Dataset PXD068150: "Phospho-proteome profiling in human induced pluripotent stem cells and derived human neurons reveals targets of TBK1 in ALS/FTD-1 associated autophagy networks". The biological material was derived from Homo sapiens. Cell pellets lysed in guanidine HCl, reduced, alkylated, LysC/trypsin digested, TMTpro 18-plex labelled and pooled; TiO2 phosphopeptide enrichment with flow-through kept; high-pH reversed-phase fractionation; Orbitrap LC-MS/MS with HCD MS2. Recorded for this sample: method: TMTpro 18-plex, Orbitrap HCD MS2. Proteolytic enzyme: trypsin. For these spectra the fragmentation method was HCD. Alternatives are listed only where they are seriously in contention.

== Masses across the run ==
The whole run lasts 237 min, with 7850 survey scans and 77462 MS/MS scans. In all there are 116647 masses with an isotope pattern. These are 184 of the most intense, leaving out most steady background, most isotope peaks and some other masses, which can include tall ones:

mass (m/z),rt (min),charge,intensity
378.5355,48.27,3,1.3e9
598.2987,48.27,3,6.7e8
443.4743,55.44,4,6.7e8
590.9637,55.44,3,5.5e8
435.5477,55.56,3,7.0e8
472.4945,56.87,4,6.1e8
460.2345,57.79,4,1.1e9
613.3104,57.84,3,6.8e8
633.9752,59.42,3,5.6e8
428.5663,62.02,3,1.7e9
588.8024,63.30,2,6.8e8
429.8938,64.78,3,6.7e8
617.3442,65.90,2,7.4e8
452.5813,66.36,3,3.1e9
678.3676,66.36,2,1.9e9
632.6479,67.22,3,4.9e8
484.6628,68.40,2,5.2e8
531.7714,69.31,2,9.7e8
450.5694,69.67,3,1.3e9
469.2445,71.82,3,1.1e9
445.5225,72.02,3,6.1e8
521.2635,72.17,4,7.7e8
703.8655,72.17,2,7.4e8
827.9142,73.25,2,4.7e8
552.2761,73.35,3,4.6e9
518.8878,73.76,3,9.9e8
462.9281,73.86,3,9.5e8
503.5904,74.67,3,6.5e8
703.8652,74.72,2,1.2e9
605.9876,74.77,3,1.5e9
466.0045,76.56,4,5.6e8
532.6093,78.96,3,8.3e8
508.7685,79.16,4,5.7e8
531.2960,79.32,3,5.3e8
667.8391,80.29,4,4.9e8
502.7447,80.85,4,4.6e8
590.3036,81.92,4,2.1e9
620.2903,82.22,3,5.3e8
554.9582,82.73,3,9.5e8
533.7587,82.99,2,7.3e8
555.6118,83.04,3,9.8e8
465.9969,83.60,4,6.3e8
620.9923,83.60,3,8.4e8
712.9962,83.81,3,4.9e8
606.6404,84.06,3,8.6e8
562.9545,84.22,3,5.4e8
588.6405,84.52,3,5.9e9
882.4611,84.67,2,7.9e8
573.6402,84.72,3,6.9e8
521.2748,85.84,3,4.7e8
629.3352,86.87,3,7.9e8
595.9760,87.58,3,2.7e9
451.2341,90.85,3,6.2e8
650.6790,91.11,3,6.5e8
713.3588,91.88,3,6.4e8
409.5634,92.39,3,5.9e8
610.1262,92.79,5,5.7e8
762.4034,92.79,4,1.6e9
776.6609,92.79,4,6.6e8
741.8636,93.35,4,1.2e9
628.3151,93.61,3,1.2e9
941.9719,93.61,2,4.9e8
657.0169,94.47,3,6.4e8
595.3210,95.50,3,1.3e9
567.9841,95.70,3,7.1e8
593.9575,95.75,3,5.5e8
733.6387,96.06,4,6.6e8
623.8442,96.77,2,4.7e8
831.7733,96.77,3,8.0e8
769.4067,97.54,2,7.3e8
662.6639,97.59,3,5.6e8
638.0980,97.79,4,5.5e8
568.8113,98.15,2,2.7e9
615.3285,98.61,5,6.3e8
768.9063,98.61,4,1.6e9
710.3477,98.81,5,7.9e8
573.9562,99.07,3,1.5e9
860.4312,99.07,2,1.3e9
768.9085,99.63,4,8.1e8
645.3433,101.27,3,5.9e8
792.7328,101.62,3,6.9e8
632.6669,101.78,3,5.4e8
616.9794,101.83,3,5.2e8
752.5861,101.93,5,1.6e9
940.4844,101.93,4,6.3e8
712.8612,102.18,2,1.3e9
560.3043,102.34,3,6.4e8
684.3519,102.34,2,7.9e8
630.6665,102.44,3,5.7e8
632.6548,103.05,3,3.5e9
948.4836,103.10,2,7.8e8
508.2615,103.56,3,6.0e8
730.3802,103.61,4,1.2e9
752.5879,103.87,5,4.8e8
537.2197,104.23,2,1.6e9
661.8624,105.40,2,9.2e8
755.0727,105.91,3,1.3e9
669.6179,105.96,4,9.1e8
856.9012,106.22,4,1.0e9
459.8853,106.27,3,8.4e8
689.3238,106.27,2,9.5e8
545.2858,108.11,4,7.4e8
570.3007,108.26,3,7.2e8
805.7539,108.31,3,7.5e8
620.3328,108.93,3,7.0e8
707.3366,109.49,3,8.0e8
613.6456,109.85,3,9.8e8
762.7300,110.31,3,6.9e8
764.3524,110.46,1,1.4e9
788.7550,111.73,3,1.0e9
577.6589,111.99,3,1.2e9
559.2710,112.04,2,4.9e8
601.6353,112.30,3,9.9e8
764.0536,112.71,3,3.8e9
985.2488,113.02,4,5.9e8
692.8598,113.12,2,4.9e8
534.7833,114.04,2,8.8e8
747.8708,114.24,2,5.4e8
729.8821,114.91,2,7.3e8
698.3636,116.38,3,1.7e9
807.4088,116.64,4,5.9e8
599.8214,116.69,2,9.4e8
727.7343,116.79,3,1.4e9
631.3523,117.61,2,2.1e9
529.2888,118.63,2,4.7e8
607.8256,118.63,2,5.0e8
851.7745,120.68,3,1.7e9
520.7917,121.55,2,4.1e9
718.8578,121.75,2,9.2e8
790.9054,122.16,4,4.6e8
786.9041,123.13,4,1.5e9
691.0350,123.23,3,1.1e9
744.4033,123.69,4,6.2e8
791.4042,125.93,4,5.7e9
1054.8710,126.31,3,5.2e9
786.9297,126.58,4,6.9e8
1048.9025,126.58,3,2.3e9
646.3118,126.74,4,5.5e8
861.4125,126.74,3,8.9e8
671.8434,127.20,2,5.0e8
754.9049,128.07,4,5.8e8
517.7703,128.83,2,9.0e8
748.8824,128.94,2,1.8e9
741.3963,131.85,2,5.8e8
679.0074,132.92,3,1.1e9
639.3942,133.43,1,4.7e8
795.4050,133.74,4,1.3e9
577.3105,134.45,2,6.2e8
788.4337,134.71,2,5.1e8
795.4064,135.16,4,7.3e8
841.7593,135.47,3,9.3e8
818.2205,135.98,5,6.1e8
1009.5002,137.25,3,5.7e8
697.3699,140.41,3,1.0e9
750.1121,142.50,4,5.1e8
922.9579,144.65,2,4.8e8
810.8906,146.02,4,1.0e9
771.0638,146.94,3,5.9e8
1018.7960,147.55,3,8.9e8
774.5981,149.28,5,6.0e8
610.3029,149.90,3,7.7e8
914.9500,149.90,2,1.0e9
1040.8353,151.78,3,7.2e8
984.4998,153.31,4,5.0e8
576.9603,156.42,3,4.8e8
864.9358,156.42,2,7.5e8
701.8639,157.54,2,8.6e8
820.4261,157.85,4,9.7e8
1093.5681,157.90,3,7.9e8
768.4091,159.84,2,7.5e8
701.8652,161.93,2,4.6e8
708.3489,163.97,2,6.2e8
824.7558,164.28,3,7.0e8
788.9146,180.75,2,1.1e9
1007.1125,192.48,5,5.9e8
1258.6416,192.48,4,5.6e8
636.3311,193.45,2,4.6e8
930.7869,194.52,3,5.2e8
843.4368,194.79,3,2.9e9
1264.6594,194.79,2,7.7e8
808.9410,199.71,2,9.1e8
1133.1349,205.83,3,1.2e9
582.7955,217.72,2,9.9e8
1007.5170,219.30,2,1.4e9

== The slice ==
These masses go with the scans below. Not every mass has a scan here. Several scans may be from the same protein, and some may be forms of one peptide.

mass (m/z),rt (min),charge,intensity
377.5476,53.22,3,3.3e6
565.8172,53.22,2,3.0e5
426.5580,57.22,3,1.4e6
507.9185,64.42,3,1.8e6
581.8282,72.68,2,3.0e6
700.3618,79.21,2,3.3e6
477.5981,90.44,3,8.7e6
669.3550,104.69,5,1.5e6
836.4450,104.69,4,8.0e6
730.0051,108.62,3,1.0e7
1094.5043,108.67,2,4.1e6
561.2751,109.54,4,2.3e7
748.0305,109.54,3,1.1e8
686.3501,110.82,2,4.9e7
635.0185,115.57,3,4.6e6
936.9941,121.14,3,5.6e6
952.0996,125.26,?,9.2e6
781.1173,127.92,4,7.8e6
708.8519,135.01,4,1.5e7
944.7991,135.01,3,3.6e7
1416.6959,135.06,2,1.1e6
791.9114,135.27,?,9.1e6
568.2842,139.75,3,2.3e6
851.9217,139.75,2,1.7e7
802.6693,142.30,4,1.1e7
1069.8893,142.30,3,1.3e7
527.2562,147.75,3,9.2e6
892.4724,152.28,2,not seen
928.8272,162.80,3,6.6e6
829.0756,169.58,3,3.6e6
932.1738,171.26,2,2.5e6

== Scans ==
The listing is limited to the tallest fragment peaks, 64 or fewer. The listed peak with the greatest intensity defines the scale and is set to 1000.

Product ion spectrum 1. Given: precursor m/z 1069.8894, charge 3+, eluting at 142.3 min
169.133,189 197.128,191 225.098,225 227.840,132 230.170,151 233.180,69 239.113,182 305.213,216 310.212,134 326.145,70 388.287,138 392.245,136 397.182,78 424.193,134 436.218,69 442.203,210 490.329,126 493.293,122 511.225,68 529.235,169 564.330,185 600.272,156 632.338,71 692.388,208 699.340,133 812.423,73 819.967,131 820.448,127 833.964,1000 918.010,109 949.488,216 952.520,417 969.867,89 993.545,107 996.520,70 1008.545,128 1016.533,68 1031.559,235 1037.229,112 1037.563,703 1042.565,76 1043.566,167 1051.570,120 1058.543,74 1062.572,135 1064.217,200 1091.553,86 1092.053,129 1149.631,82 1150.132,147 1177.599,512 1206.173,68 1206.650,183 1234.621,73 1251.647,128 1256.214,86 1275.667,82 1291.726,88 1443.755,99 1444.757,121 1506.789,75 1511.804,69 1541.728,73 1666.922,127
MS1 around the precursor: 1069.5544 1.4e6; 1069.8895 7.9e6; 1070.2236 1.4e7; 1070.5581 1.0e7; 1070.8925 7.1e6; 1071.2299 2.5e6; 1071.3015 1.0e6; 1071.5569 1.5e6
Marked peaks: y4 (442.203), y5 (529.235), y6 (600.272), y7 (699.340), y8 (812.423), y10 (1008.545), y12 (1206.650), y15 (1541.728), b1 (392.245), b2 (493.293), b3 (564.330), b4 (692.388), b5 (820.448), b6 (949.488), b7 (1062.572), b8 (1177.599), b9 (1234.621), b10 (1666.922), b10^2+ (833.964), b12^2+ (918.010), y4-H2O (424.193), y5-H2O (511.225), y13-H3PO4 (1275.667), y15-H3PO4 (1443.755), b13-H3PO4^2+ (952.520), b15-H3PO4^2+ (1051.570), b15-H2O^2+ (1091.553), b15-NH3^2+ (1092.053), b17-H3PO4^2+ (1149.631), b18-H3PO4^2+ (1206.173), parent-H3PO4^3+ (1037.229), parent-NH3^3+ (1064.217), internal PV-CO (169.133), internal PV (197.128), internal SH (225.098), internal HT (239.113), internal PVI (310.212), internal SHT (326.145), internal ASHT (397.182), internal GK[TMTpro] (490.329), intact tag (305.213), b17-H3PO4^2+ 13C (1150.132), y15-H3PO4 13C (1444.757)
Shortlist: {"[TMTpro]-STAQQELDGK[TMTpro]PAS[Phospho]PTPVIVASHTAN": "confident"}
Protein: Coatomer subunit beta' (COPB2, P35606)

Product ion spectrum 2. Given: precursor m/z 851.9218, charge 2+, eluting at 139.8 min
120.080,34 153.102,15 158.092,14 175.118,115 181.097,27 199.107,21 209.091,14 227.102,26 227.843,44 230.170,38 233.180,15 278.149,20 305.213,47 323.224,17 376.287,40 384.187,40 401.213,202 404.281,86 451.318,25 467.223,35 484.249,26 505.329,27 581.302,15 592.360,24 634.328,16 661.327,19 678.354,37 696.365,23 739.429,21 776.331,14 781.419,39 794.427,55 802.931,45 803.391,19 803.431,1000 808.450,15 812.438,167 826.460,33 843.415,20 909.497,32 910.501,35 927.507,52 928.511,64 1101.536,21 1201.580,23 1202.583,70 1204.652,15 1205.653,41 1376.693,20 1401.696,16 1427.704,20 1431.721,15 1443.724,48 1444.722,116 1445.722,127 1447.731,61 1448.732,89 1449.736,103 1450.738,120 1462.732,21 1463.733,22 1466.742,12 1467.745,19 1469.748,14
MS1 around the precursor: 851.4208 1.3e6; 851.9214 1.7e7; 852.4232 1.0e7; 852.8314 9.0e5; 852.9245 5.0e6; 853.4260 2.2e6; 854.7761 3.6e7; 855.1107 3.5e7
Marked peaks: y1 (175.118), y3 (401.213), y6 (776.331), b1 (404.281), b2 (505.329), b3 (592.360), b4 (739.429), b5 (826.460), b6 (927.507), y1-NH3 (158.092), y3-NH3 (384.187), y4-H3PO4 (484.249), y5-H3PO4 (581.302), y6-H3PO4 (678.354), y11-H3PO4 (1201.580), b5-H2O (808.450), b6-H2O (909.497), b9-H3PO4 (1204.652), a1 (376.287), parent-H3PO4^2+ (802.931), imm F (120.080), intact tag (305.213), b6-H2O 13C (910.501)
Shortlist: {"[TMTpro]-VTSFSTPPT[Phospho]PER": "confident"}
Protein: Uncharacterized protein KIAA0930 (KIAA0930, Q6ICG6)

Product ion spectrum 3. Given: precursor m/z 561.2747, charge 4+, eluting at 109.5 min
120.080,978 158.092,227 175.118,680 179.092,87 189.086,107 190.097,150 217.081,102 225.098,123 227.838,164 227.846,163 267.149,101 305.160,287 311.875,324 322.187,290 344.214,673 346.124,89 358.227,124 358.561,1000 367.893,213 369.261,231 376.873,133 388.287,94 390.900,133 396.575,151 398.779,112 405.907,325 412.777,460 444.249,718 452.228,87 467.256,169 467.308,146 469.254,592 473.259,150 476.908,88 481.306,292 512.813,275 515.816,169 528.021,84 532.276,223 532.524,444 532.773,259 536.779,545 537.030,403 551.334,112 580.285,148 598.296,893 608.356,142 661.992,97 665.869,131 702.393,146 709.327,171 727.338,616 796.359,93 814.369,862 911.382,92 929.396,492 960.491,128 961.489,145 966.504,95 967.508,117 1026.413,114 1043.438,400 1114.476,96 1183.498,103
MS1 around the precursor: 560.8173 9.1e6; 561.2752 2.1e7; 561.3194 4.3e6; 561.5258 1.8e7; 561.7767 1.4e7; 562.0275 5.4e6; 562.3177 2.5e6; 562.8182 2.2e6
Marked peaks: y1 (175.118), y2 (322.187), y3 (469.254), y4 (598.296), y5 (727.338), y6 (814.369), y7 (929.396), y8 (1043.438), y9 (1114.476), b1^2+ (369.261), b2^2+ (412.777), b3^2+ (481.306), b4^3+ (376.873), b7^3+ (476.908), y1-NH3 (158.092), y2-NH3 (305.160), y3-NH3 (452.228), y4-H2O (580.285), y5-H2O (709.327), y6-H2O (796.359), y7-H2O (911.382), y8-NH3 (1026.413), y10-H3PO4 (1183.498), b4-H3PO4^2+ (515.816), b5-H3PO4^2+ (551.334), b6-H3PO4^2+ (608.356), b7-H3PO4^2+ (665.869), parent-H3PO4^4+ (536.779), internal SE-CO (189.086), internal SE (217.081), internal SH (225.098), internal SEE (346.124), imm F (120.080), parent-H3PO4^4+ 13C (537.030)
Shortlist: {"[TMTpro]-K[TMTpro]SHS[Phospho]ANDSEEFFR": "confident"}
Protein: Uncharacterized protein KIAA0930 (KIAA0930, Q6ICG6)

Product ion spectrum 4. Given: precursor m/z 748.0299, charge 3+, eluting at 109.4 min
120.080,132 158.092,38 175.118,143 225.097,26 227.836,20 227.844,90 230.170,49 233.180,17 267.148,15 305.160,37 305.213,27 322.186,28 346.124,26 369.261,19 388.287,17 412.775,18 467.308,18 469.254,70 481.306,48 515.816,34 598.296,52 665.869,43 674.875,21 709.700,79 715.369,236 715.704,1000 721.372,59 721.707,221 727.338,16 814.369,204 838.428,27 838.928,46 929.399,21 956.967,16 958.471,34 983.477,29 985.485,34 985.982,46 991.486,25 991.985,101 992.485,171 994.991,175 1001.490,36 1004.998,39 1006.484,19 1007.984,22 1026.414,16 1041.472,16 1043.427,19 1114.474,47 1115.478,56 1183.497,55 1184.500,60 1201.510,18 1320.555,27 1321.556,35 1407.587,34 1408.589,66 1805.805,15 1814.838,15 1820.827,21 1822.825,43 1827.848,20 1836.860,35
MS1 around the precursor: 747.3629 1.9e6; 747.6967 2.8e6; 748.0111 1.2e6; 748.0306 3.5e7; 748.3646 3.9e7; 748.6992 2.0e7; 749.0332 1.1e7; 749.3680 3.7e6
Same neutral mass as scan 3, in a different charge state and at about the same time. Shared peaks include scan 3's y1, y2, y3, y4, y5, y6, y7 and y9.
Marked peaks: y1 (175.118), y2 (322.186), y3 (469.254), y4 (598.296), y5 (727.338), y6 (814.369), y7 (929.399), y9 (1114.474), b1^2+ (369.261), b2^2+ (412.775), b3^2+ (481.306), y1-NH3 (158.092), y2-NH3 (305.160), y8-NH3 (1026.414), y10-H3PO4 (1183.497), y11-H3PO4 (1320.555), y12-H3PO4 (1407.587), b4-H3PO4^2+ (515.816), b7-H3PO4^2+ (665.869), b10-H3PO4^2+ (838.428), parent-H3PO4^3+ (715.369), internal SEE (346.124), imm F (120.080), intact tag (305.213), b10-H3PO4^2+ 13C (838.928), y9 13C (1115.478), y10-H3PO4 13C (1184.500), y11-H3PO4 13C (1321.556)
Shortlist: {"[TMTpro]-K[TMTpro]SHS[Phospho]ANDSEEFFR": "confident"}
Protein: Uncharacterized protein KIAA0930 (KIAA0930, Q6ICG6)

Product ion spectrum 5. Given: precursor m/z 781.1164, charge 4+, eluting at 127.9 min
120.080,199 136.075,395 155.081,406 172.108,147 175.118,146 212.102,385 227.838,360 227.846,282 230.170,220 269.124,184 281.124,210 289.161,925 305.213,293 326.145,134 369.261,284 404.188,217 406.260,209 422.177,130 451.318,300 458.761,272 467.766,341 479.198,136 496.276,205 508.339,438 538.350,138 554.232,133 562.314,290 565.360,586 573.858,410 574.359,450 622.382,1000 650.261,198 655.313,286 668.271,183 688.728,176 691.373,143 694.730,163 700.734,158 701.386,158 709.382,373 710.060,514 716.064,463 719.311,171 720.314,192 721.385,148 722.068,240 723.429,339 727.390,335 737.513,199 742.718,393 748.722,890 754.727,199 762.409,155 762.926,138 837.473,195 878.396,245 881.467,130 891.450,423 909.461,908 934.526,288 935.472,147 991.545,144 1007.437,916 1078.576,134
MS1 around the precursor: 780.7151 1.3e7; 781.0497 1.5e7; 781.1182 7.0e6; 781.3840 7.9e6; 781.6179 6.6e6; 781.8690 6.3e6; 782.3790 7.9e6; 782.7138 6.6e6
Marked peaks: y1 (451.318), y2 (508.339), y3 (565.360), y4 (622.382), y5 (723.429), y7 (837.473), y8 (934.526), y8^2+ (467.766), y9 (991.545), y9^2+ (496.276), y10 (1078.576), b1 (406.260), b5 (878.396), b6 (1007.437), y8-H2O^2+ (458.761), b3-H3PO4 (562.314), b4-H3PO4 (709.382), b6-H3PO4 (909.461), internal PGG (212.102), internal PGGG (269.124), internal PGGGG (326.145), imm F (120.080), intact tag (305.213)
Shortlist: {"[TMTpro]-TSS[Phospho]FAEPGGGGGGGGGGPGGSASGPGGTGGGK[TMTpro]": "possible", "[TMTpro]-TS[Phospho]SFAEPGGGGGGGGGGPGGSASGPGGTGGGK[TMTpro]": "possible"}
The site of the modification is ambiguous.
Protein: Glycogen synthase kinase-3 alpha (GSK3A, P49840)

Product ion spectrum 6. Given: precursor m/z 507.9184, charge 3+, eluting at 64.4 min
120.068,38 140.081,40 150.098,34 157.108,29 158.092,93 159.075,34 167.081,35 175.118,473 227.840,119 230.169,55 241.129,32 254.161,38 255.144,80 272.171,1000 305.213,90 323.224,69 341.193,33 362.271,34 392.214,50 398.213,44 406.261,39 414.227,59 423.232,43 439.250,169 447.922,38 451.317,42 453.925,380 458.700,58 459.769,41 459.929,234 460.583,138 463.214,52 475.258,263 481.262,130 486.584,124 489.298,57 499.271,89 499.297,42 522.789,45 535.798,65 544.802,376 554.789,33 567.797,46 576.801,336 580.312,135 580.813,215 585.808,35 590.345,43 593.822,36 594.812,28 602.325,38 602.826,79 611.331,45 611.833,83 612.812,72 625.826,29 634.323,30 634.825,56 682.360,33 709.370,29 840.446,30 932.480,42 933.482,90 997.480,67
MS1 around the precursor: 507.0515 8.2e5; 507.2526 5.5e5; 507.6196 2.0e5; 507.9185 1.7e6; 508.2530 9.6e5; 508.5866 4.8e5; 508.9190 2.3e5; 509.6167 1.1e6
Marked peaks: y1 (175.118), y2 (272.171), b1 (406.261), y1-H2O (157.108), y1-NH3 (158.092), y2-H2O (254.161), y2-NH3 (255.144), y3-H3PO4 (341.193), b2-H2O (489.298), b3-CH4SO (590.345), b8-H3PO4^2+ (576.801), parent-H3PO4^3+ (475.258), parent-CH4SO^3+ (486.584), intact tag (305.213)
Shortlist: {"[TMTpro]-TTM[Oxidation]ATRTS[Phospho]PR": "possible"}
Protein: Centromere protein F (CENPF, P49454), if the peptide is right

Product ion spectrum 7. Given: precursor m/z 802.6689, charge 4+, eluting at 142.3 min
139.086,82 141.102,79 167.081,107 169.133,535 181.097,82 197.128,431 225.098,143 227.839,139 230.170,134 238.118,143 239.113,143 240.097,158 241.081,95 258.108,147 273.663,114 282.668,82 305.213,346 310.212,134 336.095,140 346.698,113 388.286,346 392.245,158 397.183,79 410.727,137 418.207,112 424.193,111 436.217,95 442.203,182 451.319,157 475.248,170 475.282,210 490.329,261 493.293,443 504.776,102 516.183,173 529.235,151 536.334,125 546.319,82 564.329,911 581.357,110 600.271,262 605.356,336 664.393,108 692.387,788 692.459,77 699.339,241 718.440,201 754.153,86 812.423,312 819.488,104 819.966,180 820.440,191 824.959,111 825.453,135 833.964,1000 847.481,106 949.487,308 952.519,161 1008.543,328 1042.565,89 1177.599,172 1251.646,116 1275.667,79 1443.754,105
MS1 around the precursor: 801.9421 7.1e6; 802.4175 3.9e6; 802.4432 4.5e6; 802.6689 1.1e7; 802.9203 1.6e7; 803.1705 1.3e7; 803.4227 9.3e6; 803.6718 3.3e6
Same neutral mass as scan 1, at another charge and at about the same time. Shared peaks include that scan's b8, b10^2+, y4, y5, y6, y7, y8 and y10.
Marked peaks: y4 (442.203), y5 (529.235), y6 (600.271), y7 (699.339), y8 (812.423), y10 (1008.543), y10^2+ (504.776), b1 (392.245), b2 (493.293), b3 (564.329), b4 (692.387), b5 (820.440), b6 (949.487), b8 (1177.599), b10^2+ (833.964), y4-H2O (424.193), y13-H3PO4 (1275.667), y15-H3PO4 (1443.754), b2-H2O (475.282), b3-H2O (546.319), b10-H2O^2+ (824.959), b10-NH3^2+ (825.453), b13-H3PO4^2+ (952.519), a3 (536.334), a4 (664.393), internal PV-CO (169.133), internal PV (197.128), internal SH (225.098), internal HT (239.113), internal QE-H2O (240.097), internal QE (258.108), internal PVI (310.212), internal PAS[Phospho] (336.095), internal ASHT (397.183), internal GK[TMTpro] (490.329), internal DGK[TMTpro] (605.356), internal LDGK[TMTpro] (718.440), intact tag (305.213)
Shortlist: {"[TMTpro]-STAQQELDGK[TMTpro]PAS[Phospho]PTPVIVASHTAN": "likely", "[TMTpro]-STAQQELDGK[TMTpro]PASPT[Phospho]PVIVASHTAN": "unlikely"}
The site of the modification is ambiguous.
Protein: Coatomer subunit beta' (COPB2, P35606)

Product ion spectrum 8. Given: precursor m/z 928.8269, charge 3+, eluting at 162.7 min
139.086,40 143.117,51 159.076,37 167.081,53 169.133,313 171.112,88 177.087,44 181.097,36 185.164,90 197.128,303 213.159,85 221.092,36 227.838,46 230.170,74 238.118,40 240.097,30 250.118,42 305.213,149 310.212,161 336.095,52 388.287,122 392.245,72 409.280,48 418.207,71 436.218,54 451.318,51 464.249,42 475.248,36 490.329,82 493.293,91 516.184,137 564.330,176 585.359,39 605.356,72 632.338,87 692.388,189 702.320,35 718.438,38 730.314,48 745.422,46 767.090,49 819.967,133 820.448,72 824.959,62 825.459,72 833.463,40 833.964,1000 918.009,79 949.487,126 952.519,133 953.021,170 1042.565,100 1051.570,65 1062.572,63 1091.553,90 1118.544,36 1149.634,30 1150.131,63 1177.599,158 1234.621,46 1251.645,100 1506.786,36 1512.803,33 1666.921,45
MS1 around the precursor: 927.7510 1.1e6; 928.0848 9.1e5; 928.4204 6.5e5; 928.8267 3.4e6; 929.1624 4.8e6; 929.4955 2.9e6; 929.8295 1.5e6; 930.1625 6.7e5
Relative to scan 1, the neutral mass is about 423.19 Da lighter. Shared peaks include scan 1's b5, b6, b7, b8, b9, b10, b10^2+ and b12^2+. Moved by the same mass: scan 1's y6 to 177.087 (y2 here), y10 to 585.359 (y6 here), y15 to 1118.544 (y11 here).
Marked peaks: y2 (177.087), y6 (585.359), y11 (1118.544), b1 (392.245), b2 (493.293), b3 (564.330), b4 (692.388), b5 (820.448), b6 (949.487), b7 (1062.572), b8 (1177.599), b9 (1234.621), b10 (1666.921), b10^2+ (833.964), b12^2+ (918.009), y2-H2O (159.076), b10-H2O^2+ (824.959), b13-H3PO4^2+ (952.519), b15-H3PO4^2+ (1051.570), b15-H2O^2+ (1091.553), b17-H3PO4^2+ (1149.634), internal VA-CO (143.117), internal PV-CO (169.133), internal VA (171.112), internal VI-CO (185.164), internal PV (197.128), internal VI (213.159), internal PVI (310.212), internal PAS[Phospho] (336.095), internal PVIV (409.280), internal GK[TMTpro] (490.329), internal DGK[TMTpro] (605.356), internal LDGK[TMTpro] (718.438), intact tag (305.213), b10-H2O^2+ 13C (825.459), b13-H3PO4^2+ 13C (953.021), b17-H3PO4^2+ 13C (1150.131)
Shortlist: {"[TMTpro]-STAQQELDGK[TMTpro]PAS[Phospho]PTPVIVAS": "probable"}
Protein: Coatomer subunit beta' (COPB2, P35606)

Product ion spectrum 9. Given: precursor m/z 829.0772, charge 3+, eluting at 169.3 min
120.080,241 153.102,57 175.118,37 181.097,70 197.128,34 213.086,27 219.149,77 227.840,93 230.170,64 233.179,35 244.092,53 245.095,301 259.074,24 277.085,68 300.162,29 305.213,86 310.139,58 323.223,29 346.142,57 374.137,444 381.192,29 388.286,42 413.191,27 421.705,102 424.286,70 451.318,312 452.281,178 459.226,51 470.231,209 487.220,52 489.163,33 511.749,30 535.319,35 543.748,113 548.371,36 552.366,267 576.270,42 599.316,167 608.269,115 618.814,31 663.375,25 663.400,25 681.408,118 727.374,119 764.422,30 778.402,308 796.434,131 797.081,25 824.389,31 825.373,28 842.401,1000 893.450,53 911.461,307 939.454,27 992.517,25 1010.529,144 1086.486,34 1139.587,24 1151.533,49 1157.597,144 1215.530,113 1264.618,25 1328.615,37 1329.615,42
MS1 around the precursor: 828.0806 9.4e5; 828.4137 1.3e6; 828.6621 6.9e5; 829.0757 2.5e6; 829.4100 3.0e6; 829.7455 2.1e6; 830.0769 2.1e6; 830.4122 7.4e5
Marked peaks: y1 (451.318), y2 (552.366), y3 (681.408), y4 (796.434), y5 (911.461), y6 (1010.529), y7 (1157.597), b1 (452.281), b2 (599.316), b3 (727.374), b4 (842.401), b5 (939.454), b6 (1086.486), b7 (1215.530), b8 (1328.615), y3-H2O (663.400), y5-H2O (893.450), y6-H2O (992.517), y7-H2O (1139.587), b2-CH4SO (535.319), b3-CH4SO (663.375), b4-CH4SO (778.402), b4-H2O (824.389), b4-NH3 (825.373), b7-CH4SO (1151.533), b8-CH4SO (1264.618), a1 (424.286), internal DP (213.086), internal QD (244.092), internal PM[Oxidation] (245.095), internal M[Oxidation]E-H2O (259.074), internal M[Oxidation]E (277.085), internal PM[Oxidation]E (374.137), internal PM[Oxidation]EI (487.220), internal DPM[Oxidation]E (489.163), imm F (120.080), intact tag (305.213), b8 13C (1329.615)
Shortlist: {"[TMTpro]-FM[Oxidation]QDPM[Oxidation]EIFVDDETK[TMTpro]": "confident"}
Protein: Spliceosome RNA helicase DDX39B (DDX39B, Q13838)

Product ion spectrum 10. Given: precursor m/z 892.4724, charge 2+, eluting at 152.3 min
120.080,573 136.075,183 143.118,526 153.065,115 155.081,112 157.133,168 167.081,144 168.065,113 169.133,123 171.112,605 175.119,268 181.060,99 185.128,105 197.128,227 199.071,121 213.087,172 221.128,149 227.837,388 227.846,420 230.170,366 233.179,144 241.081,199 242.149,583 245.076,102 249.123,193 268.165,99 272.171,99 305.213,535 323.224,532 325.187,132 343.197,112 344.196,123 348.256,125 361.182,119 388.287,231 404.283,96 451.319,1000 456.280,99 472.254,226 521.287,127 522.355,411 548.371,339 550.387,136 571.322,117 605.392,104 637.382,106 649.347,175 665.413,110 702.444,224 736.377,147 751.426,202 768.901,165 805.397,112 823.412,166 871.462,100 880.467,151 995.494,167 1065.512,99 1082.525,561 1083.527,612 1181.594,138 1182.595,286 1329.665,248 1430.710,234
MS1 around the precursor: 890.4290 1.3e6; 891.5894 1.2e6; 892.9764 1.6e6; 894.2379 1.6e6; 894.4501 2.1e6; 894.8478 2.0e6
Marked peaks: y1 (451.319), y2 (522.355), y3 (637.382), y4 (751.426), y5 (880.467), y6 (995.494), y7 (1082.525), y8 (1181.594), b2 (171.112), b3 (242.149), b5 (456.280), a2 (143.118), imm F (120.080), intact tag (305.213), y7 13C (1083.527)
Shortlist: {"GLAITFVSDENDAK[TMTpro]": "probable"}
Protein: Spliceosome RNA helicase DDX39B (DDX39B, Q13838) (or a close relative)

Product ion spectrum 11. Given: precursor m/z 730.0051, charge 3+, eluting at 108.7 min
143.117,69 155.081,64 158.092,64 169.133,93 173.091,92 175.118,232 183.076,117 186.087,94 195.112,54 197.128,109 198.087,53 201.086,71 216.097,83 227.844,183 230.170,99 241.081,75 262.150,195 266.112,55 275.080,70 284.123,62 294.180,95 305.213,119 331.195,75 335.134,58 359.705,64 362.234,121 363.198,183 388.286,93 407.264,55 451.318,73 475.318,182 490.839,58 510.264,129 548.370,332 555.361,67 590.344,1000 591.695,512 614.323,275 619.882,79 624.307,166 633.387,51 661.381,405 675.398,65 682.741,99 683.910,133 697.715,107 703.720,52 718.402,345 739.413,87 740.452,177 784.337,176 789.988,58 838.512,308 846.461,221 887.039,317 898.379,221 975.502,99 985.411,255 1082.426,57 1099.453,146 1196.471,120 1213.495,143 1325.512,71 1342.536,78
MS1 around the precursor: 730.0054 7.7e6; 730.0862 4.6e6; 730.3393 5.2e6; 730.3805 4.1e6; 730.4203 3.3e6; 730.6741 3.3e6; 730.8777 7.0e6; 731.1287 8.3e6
Marked peaks: y1 (175.118), y2 (262.150), y3 (363.198), y4 (510.264), y5 (624.307), y6 (784.337), y7 (898.379), y8 (985.411), y9 (1099.453), y10 (1213.495), y11 (1342.536), b1 (362.234), b2 (475.318), b3 (590.344), b4 (661.381), b5 (718.402), b6 (846.461), b7 (975.502), y1-NH3 (158.092), y9-NH3 (1082.426), y10-NH3 (1196.471), y11-NH3 (1325.512), a4 (633.387), internal GQ (186.087), internal NC[Carbamidomethyl] (275.080), intact tag (305.213)
Shortlist: {"[TMTpro]-GLDAGQENNSNC[Carbamidomethyl]NFTSR": "confident"}
Protein: Zinc finger and BTB domain-containing protein 44 (ZBTB44, Q8NCP5)

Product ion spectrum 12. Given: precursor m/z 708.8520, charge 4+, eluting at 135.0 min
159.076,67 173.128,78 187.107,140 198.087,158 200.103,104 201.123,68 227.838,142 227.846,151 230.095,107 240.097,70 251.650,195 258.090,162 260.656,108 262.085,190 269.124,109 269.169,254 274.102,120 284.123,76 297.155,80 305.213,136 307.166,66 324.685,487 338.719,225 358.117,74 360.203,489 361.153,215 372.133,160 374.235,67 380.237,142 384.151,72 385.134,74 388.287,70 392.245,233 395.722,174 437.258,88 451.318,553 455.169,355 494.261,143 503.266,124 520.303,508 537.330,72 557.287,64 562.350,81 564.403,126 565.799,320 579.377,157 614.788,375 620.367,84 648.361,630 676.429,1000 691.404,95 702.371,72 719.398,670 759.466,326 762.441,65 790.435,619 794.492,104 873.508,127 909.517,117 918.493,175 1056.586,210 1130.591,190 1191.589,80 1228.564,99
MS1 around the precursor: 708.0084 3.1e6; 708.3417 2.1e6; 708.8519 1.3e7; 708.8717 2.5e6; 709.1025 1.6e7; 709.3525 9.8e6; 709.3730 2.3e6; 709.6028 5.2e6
Marked peaks: y1 (451.318), y2 (579.377), y3 (676.429), y3^2+ (338.719), y7 (1228.564), y7^2+ (614.788), b1 (392.245), b2 (520.303), b3 (648.361), b4 (719.398), b5 (790.435), b6 (918.493), b9 (1191.589), y2-NH3 (562.350), y4-H3PO4 (759.466), y4-H3PO4^2+ (380.237), y5-H3PO4 (873.508), y5-H3PO4^2+ (437.258), y7-H3PO4 (1130.591), y7-H3PO4^2+ (565.799), b4-NH3 (702.371), a3 (620.367), a4 (691.404), a5 (762.441), internal SA (159.076), internal SL-CO (173.128), internal VS (187.107), internal QA (200.103), internal SL (201.123), internal PC[Carbamidomethyl]-CO (230.095), internal PC[Carbamidomethyl] (258.090), internal SAD (274.102), internal NPC[Carbamidomethyl] (372.133), intact tag (305.213)
Shortlist: {"[TMTpro]-SQQAAQSADVSLNPC[Carbamidomethyl]NT[Phospho]PQK[TMTpro]": "confident"}
Protein: Centromere protein F (CENPF, P49454)

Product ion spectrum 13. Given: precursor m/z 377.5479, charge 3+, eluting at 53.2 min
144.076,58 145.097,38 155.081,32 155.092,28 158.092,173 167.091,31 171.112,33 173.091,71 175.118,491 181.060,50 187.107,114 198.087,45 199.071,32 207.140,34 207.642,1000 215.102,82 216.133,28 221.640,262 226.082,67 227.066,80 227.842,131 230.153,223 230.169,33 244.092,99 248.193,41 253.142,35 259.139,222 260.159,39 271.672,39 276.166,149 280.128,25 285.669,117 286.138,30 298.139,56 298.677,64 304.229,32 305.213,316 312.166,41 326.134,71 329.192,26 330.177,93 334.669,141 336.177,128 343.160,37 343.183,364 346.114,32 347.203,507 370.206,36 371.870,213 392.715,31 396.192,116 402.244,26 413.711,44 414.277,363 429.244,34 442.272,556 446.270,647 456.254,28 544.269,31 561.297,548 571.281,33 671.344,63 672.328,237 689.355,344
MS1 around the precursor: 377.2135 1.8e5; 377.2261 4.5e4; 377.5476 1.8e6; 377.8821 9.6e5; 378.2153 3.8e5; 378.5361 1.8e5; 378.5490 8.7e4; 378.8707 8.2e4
Marked peaks: y1 (175.118), y2 (276.166), y3 (347.203), y4 (446.270), y5 (561.297), y6 (689.355), b1 (442.272), b1^2+ (221.640), b2^2+ (285.669), b3^2+ (343.183), b4^2+ (392.715), y1-NH3 (158.092), y2-NH3 (259.139), y3-H2O (329.192), y3-NH3 (330.177), y4-NH3 (429.244), y5-NH3 (544.269), y6-H2O (671.344), y6-NH3 (672.328), y6-H2O^2+ (336.177), b3-NH3^2+ (334.669), a1 (414.277), parent-NH3^3+ (371.870), internal AT-CO (145.097), internal AT-H2O (155.081), internal VA (171.112), internal AT (173.091), internal DV-CO (187.107), internal DV (215.102), internal QD (244.092), internal DVA (286.138), internal QDV (343.160), intact tag (305.213)
Shortlist: {"[TMTpro]-HQDVATR": "confident"}
Protein: Protein pelota homolog (PELO, Q9BRX2)

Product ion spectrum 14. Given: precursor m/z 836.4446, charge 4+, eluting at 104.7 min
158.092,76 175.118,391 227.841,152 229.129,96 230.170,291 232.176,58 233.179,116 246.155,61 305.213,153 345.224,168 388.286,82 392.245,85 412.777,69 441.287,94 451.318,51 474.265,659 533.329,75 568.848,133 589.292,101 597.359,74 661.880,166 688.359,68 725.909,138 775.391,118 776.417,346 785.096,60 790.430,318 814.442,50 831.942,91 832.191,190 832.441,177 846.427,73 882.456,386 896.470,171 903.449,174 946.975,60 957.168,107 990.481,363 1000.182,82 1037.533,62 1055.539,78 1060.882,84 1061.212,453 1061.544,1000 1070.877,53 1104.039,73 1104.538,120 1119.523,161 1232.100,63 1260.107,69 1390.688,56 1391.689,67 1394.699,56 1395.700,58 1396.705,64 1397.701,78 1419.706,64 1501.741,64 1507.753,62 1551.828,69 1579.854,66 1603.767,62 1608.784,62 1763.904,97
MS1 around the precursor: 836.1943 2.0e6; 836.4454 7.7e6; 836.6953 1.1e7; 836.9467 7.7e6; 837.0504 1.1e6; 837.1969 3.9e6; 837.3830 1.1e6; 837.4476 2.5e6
Marked peaks: y1 (175.118), y2 (246.155), y3 (345.224), y4 (474.265), y5 (589.292), y6 (688.359), y7 (775.391), y8 (846.427), y9 (903.449), y10 (990.481), y11 (1119.523), y12 (1551.828), y12^2+ (776.417), y14 (1763.904), y14^2+ (882.456), y15^2+ (946.975), y18^2+ (1104.039), y22^2+ (1260.107), b1 (392.245), b2^2+ (412.777), b3^2+ (441.287), b5^2+ (533.329), b6^2+ (568.848), b7^2+ (597.359), b8^2+ (661.880), b9^2+ (725.909), b10 (1579.854), b10^2+ (790.430), b12^2+ (896.470), b14^3+ (785.096), b20^3+ (957.168), b21^3+ (1000.182), y1-NH3 (158.092), y2-NH3 (229.129), parent-H2O^4+ (831.942), parent-NH3^4+ (832.191), intact tag (305.213), parent-NH3^4+ 13C (832.441), y18^2+ 13C (1104.538)
Shortlist: {"[TMTpro]-SK[TMTpro]GPSAGEQEPDK[TMTpro]ESGASVDEVAR": "confident"}
Protein: a variant or close relative of Methionine aminopeptidase 2 (METAP2, P50579)

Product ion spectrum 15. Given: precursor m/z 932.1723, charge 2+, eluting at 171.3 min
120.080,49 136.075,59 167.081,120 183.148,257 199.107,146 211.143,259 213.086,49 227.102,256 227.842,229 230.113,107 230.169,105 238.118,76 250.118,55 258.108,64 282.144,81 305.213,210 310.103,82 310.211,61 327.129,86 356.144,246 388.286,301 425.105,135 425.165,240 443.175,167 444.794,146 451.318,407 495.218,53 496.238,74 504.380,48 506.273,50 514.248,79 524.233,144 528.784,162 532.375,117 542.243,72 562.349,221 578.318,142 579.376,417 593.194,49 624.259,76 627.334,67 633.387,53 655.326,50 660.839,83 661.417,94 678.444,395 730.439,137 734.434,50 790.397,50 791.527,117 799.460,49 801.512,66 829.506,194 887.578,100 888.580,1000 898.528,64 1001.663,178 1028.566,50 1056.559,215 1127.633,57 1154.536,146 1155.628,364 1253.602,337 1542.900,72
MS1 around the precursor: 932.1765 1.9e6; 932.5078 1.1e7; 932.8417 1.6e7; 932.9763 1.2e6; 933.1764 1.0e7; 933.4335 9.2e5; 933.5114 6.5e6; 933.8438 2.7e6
Marked peaks: none
Shortlist: no peptide assigned

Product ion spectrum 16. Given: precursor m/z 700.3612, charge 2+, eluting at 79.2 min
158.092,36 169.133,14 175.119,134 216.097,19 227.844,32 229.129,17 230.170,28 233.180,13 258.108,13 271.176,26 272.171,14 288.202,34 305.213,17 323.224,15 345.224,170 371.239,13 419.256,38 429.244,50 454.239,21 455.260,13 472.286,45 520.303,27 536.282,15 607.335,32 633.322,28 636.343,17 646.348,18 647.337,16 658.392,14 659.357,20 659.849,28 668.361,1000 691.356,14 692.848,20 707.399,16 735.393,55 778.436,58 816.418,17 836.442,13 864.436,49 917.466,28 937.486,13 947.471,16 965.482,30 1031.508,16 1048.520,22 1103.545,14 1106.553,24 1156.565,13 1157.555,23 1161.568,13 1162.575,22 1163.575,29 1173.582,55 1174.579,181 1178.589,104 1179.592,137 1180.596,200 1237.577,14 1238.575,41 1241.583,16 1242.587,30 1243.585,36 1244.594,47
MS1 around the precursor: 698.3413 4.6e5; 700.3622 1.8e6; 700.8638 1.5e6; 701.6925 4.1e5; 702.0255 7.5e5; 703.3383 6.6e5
Marked peaks: y1 (175.119), y2 (288.202), y4 (536.282), b1 (419.256), b2 (520.303), b3 (607.335), b4 (735.393), b5 (864.436), b6 (965.482), y1-NH3 (158.092), y2-NH3 (271.176), y3-CH4SO (371.239), y4-CH4SO (472.286), y7-CH4SO (816.418), y8-CH4SO (917.466), b6-H2O (947.471), b7-CH4SO (1048.520), a4 (707.399), a5 (836.442), a6 (937.486), parent-CH4SO^2+ (668.361), parent-H2O^2+ (691.356), intact tag (305.213)
Shortlist: {"[TMTpro]-NTSQETM[Oxidation]LR": "confident"}
Protein: Centromere protein F (CENPF, P49454)

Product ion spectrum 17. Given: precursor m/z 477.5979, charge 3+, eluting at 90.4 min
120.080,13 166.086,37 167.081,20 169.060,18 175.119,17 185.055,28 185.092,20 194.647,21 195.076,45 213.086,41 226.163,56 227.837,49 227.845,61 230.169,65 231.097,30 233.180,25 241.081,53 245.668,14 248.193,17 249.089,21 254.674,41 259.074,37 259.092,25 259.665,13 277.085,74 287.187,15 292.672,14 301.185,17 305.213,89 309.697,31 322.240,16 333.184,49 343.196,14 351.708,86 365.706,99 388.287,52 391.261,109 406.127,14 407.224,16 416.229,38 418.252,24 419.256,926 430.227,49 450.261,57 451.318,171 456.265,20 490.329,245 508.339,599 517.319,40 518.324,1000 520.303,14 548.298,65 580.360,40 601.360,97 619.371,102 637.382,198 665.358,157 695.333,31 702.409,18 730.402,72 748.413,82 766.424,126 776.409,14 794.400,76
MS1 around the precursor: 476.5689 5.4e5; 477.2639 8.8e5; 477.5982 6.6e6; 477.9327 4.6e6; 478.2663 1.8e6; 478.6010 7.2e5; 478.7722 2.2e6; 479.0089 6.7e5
Marked peaks: y1 (451.318), y1^2+ (226.163), y2 (508.339), y2^2+ (254.674), y3 (637.382), y4 (766.424), b1 (419.256), b2 (518.324), b3 (665.358), b4 (794.400), y3-H2O (619.371), y4-H2O (748.413), b3-CH4SO (601.360), b4-CH4SO (730.402), a1 (391.261), a2 (490.329), parent-CH4SO^3+ (456.265), internal EE-CO (231.097), internal EE-H2O (241.081), internal M[Oxidation]E-CO (249.089), internal M[Oxidation]E-H2O (259.074), internal EE (259.092), internal M[Oxidation]E (277.085), internal M[Oxidation]EE (406.127), intact tag (305.213)
Shortlist: {"[TMTpro]-NVM[Oxidation]EEGK[TMTpro]": "confident"}
Protein: Coatomer subunit beta' (COPB2, P35606)

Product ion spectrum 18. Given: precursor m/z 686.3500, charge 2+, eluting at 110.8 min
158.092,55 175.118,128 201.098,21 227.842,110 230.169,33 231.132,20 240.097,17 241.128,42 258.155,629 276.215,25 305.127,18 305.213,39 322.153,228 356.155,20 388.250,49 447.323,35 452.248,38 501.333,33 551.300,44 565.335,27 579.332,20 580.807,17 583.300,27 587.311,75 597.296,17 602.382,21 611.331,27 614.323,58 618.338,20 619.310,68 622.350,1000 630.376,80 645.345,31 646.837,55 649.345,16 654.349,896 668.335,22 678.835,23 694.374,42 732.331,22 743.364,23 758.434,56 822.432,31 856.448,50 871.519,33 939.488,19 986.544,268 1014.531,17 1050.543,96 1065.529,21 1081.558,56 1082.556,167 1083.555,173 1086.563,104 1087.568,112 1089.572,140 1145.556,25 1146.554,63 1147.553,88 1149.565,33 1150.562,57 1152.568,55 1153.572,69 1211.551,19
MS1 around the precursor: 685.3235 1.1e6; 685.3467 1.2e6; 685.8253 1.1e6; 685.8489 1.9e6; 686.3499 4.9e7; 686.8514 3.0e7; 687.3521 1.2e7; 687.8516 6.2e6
Marked peaks: y1 (175.118), y2 (322.153), b1 (452.248), b2 (565.335), b3 (694.374), b4 (822.432), b6 (1050.543), y1-NH3 (158.092), y2-CH4SO (258.155), y2-NH3 (305.127), y5-CH4SO (614.323), y6-CH4SO (743.364), y7-CH4SO (856.448), b2-CH4SO (501.333), b3-CH4SO (630.376), b4-CH4SO (758.434), b5-CH4SO (871.519), b6-CH4SO (986.544), parent-CH4SO^2+ (654.349), intact tag (305.213)
Shortlist: {"[TMTpro]-M[Oxidation]LEQLDM[Oxidation]R": "probable"}
Protein: Spliceosome RNA helicase DDX39B (DDX39B, Q13838) (or a close relative)

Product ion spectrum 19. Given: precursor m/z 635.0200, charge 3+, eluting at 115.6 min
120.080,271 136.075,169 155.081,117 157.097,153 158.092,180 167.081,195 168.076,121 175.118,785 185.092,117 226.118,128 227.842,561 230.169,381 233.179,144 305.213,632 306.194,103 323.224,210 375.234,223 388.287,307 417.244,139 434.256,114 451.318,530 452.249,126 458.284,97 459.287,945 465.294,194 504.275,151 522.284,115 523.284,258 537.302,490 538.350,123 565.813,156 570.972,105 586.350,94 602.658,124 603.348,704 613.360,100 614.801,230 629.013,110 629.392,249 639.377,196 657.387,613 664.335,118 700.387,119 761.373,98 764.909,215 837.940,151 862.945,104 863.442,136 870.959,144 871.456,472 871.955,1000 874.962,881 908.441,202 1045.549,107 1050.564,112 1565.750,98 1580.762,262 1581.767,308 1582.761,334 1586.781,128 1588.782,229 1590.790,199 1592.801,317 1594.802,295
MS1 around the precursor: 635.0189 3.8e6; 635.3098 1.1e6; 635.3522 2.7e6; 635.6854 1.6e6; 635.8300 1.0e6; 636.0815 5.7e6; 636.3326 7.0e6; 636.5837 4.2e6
Marked peaks: y1 (175.118), y3 (375.234), y4 (504.275), y6 (761.373), y7 (908.441), b1 (434.256), b6^2+ (700.387), b7^2+ (764.909), y1-NH3 (158.092), parent-H2O^3+ (629.013), imm F (120.080), intact tag (305.213)
Shortlist: {"[TMTpro]-EK[TMTpro]EFQEELSR": "probable"}
Protein: Centromere protein F (CENPF, P49454)

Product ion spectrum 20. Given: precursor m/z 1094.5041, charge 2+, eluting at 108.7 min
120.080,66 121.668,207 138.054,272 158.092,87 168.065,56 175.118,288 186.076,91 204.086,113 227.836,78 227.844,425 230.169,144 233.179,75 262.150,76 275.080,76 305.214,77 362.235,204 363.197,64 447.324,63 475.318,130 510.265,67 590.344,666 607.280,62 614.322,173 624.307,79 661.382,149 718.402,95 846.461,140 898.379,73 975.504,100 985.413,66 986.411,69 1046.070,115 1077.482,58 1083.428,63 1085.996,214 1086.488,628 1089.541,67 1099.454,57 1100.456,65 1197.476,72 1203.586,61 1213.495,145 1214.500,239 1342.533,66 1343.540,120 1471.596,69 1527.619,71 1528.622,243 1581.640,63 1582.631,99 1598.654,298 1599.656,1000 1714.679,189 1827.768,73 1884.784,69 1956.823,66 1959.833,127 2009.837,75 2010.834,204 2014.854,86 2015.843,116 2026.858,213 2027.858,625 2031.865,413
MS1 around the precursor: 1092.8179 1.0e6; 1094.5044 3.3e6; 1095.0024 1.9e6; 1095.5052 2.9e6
Same neutral mass as scan 11, at another charge and at about the same time. Recurring here: scan 11's y3, y4, y5, y7, y8, y9, y10 and y11.
Marked peaks: y1 (175.118), y2 (262.150), y3 (363.197), y4 (510.265), y5 (624.307), y7 (898.379), y8 (985.413), y9 (1099.454), y10 (1213.495), y11 (1342.533), y13 (1527.619), y14 (1598.654), b1 (362.235), b2 (475.318), b3 (590.344), b4 (661.382), b5 (718.402), b6 (846.461), b7 (975.504), b8 (1089.541), b9 (1203.586), y1-NH3 (158.092), y5-NH3 (607.280), y14-NH3 (1581.640), a2 (447.324), parent-NH3^2+ (1085.996), imm F (120.080), intact tag (305.214), y8 13C (986.411), y9 13C (1100.456), y14-NH3 13C (1582.631)
Shortlist: {"[TMTpro]-GLDAGQENNSNC[Carbamidomethyl]NFTSR": "confident"}
Protein: Zinc finger and BTB domain-containing protein 44 (ZBTB44, Q8NCP5)

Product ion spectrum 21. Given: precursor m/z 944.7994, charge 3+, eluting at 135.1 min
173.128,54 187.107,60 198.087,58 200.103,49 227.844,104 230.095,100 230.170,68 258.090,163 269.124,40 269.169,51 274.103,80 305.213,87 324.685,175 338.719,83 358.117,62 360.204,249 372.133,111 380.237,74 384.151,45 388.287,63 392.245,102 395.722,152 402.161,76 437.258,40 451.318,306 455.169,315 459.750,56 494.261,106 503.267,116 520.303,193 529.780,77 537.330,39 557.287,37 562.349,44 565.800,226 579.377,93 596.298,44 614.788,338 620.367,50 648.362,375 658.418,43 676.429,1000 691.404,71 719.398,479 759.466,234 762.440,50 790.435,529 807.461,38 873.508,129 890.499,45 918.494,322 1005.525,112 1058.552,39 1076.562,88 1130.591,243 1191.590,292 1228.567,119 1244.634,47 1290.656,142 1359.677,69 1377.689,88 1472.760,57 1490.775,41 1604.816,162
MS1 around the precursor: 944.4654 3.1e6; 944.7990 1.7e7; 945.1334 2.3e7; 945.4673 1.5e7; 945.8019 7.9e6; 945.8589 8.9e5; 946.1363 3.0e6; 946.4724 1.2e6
Same neutral mass as scan 12, in a different charge state and at about the same time. The peaks in common include that scan's b6, b9, y1, y2, y3, y3^2+, y7 and y7^2+.
Marked peaks: y1 (451.318), y2 (579.377), y3 (676.429), y3^2+ (338.719), y7 (1228.567), y7^2+ (614.788), b1 (392.245), b2 (520.303), b3 (648.362), b4 (719.398), b5 (790.435), b6 (918.494), b7 (1005.525), b8 (1076.562), b9 (1191.590), b10 (1290.656), b11 (1377.689), b12 (1490.775), b13 (1604.816), y2-NH3 (562.349), y3-H2O (658.418), y4-H3PO4 (759.466), y4-H3PO4^2+ (380.237), y5-H3PO4 (873.508), y5-H3PO4^2+ (437.258), y7-H3PO4 (1130.591), y7-H3PO4^2+ (565.800), y8-H3PO4 (1244.634), b8-H2O (1058.552), b11-H2O (1359.677), b12-H2O (1472.760), a3 (620.367), a4 (691.404), a5 (762.440), a6 (890.499), internal VS (187.107), internal QA (200.103), internal PC[Carbamidomethyl]-CO (230.095), internal PC[Carbamidomethyl] (258.090), internal SAD (274.103), internal NPC[Carbamidomethyl] (372.133), internal QSAD (402.161), intact tag (305.213)
Shortlist: {"[TMTpro]-SQQAAQSADVSLNPC[Carbamidomethyl]NT[Phospho]PQK[TMTpro]": "confident"}
Protein: Centromere protein F (CENPF, P49454)

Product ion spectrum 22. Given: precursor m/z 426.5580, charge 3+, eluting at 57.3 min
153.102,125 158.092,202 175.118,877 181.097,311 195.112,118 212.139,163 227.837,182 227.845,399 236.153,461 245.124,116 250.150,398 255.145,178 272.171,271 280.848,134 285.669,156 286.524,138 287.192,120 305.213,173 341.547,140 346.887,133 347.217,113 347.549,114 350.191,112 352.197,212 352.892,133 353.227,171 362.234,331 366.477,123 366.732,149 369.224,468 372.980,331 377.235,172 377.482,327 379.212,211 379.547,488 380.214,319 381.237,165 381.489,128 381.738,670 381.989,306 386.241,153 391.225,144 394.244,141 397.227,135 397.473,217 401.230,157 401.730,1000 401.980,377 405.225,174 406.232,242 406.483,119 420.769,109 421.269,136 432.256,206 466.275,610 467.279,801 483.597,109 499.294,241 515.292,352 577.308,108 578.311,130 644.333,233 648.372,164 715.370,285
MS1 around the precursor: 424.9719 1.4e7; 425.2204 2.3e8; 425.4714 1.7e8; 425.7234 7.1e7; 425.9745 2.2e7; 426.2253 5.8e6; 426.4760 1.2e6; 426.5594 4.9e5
Marked peaks: y1 (175.118), y4 (432.256), b1 (362.234), b2 (499.294), b2^2+ (250.150), b3^2+ (285.669), b4^2+ (350.191), y1-NH3 (158.092), y2-NH3 (245.124), y5-CH4SO (515.292), y6-CH4SO (644.333), y7-CH4SO (715.370), parent-CH4SO^3+ (405.225), intact tag (305.213)
Shortlist: {"[TMTpro]-GHAEM[Oxidation]AVSR": "confident"}
Protein: Uncharacterized protein KIAA0930 (KIAA0930, Q6ICG6)

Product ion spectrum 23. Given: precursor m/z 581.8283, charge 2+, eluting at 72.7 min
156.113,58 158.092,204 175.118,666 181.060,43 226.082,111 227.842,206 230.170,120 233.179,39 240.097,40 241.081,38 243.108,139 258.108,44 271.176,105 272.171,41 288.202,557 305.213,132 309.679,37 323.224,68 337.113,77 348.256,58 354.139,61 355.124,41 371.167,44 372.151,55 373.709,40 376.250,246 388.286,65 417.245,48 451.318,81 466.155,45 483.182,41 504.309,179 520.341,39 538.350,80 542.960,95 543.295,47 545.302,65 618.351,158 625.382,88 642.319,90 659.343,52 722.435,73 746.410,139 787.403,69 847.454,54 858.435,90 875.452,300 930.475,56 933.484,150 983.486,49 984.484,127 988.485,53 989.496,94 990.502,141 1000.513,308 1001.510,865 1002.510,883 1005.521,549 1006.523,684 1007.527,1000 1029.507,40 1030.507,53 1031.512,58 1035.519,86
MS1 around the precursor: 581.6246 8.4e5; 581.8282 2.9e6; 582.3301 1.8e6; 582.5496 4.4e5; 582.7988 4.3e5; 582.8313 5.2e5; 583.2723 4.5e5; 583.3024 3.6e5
Marked peaks: y1 (175.118), y2 (288.202), y3 (417.245), y4 (545.302), y5 (659.343), y6 (787.403), b1 (376.250), b2 (504.309), b3 (618.351), b4 (746.410), b5 (875.452), y1-NH3 (158.092), y2-NH3 (271.176), y5-NH3 (642.319), a1 (348.256), a5 (847.454), internal NQE-H2O (354.139), internal QNQ (371.167), internal NQE (372.151), intact tag (305.213)
Shortlist: {"[TMTpro]-AQNQELR": "confident"}
Protein: Centromere protein F (CENPF, P49454)

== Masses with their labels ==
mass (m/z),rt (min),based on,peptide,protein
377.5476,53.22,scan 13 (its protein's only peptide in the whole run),[TMTpro]-HQDVATR,PELO (rests on one peptide)
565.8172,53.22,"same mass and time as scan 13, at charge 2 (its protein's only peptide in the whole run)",[TMTpro]-HQDVATR,PELO (rests on one peptide)
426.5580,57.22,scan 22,[TMTpro]-GHAEM[Oxidation]AVSR,KIAA0930
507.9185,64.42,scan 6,[TMTpro]-TTM[Oxidation]ATRTS[Phospho]PR (only a guess),"CENPF, if the peptide is right"
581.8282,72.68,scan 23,[TMTpro]-AQNQELR,CENPF
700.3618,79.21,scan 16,[TMTpro]-NTSQETM[Oxidation]LR,CENPF
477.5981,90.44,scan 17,[TMTpro]-NVM[Oxidation]EEGK[TMTpro],COPB2
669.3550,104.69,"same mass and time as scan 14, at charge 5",[TMTpro]-SK[TMTpro]GPSAGEQEPDK[TMTpro]ESGASVDEVAR,a variant or close relative of METAP2
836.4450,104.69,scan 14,[TMTpro]-SK[TMTpro]GPSAGEQEPDK[TMTpro]ESGASVDEVAR,a variant or close relative of METAP2
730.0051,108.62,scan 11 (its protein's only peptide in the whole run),[TMTpro]-GLDAGQENNSNC[Carbamidomethyl]NFTSR,ZBTB44 (rests on one peptide)
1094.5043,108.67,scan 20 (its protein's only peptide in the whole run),[TMTpro]-GLDAGQENNSNC[Carbamidomethyl]NFTSR,ZBTB44 (rests on one peptide)
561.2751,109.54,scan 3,[TMTpro]-K[TMTpro]SHS[Phospho]ANDSEEFFR,KIAA0930
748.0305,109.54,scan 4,[TMTpro]-K[TMTpro]SHS[Phospho]ANDSEEFFR,KIAA0930
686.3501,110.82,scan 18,[TMTpro]-M[Oxidation]LEQLDM[Oxidation]R,DDX39B (or a close relative)
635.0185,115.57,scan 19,[TMTpro]-EK[TMTpro]EFQEELSR,CENPF
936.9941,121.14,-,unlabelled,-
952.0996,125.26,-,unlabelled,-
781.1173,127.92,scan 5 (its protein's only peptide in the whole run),[TMTpro]-TSS[Phospho]FAEPGGGGGGGGGGPGGSASGPGGTGGGK[TMTpro] (site uncertain),GSK3A (rests on one peptide)
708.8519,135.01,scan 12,[TMTpro]-SQQAAQSADVSLNPC[Carbamidomethyl]NT[Phospho]PQK[TMTpro],CENPF
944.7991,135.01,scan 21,[TMTpro]-SQQAAQSADVSLNPC[Carbamidomethyl]NT[Phospho]PQK[TMTpro],CENPF
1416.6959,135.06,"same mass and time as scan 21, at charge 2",[TMTpro]-SQQAAQSADVSLNPC[Carbamidomethyl]NT[Phospho]PQK[TMTpro],CENPF
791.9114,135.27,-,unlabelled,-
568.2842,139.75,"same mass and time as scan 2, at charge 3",[TMTpro]-VTSFSTPPT[Phospho]PER,KIAA0930
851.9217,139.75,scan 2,[TMTpro]-VTSFSTPPT[Phospho]PER,KIAA0930
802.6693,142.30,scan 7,[TMTpro]-STAQQELDGK[TMTpro]PAS[Phospho]PTPVIVASHTAN (site uncertain),COPB2
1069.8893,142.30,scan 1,[TMTpro]-STAQQELDGK[TMTpro]PAS[Phospho]PTPVIVASHTAN,COPB2
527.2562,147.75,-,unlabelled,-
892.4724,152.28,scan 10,GLAITFVSDENDAK[TMTpro],DDX39B (or a close relative)
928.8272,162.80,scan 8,[TMTpro]-STAQQELDGK[TMTpro]PAS[Phospho]PTPVIVAS,COPB2
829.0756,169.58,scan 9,[TMTpro]-FM[Oxidation]QDPM[Oxidation]EIFVDDETK[TMTpro],DDX39B
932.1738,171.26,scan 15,unlabelled,-

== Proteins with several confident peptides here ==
- Scans 1, 7, 8 and 17: 3 peptides of Coatomer subunit beta' (COPB2, P35606). These scans cover residues 834-840 and 847-871 of its 906 residues.
- Scans 2, 3, 4 and 22: 3 peptides of Uncharacterized protein KIAA0930 (KIAA0930, Q6ICG6). These scans cover residues 252-260, 285-296 and 321-333 of its 404 residues.
- Scans 9, 10 and 18: 3 peptides of Spliceosome RNA helicase DDX39B (DDX39B, Q13838). These scans cover residues 201-208, 242-256 and 385-398 of its 428 residues. 2 of the peptides could also come from a close relative.
- Scans 12, 16, 19, 21 and 23: 4 peptides of Centromere protein F (CENPF, P49454). These scans cover residues 128-147, 285-291, 393-402 and 530-538 of its 3114 residues. Scan 6 may belong here too.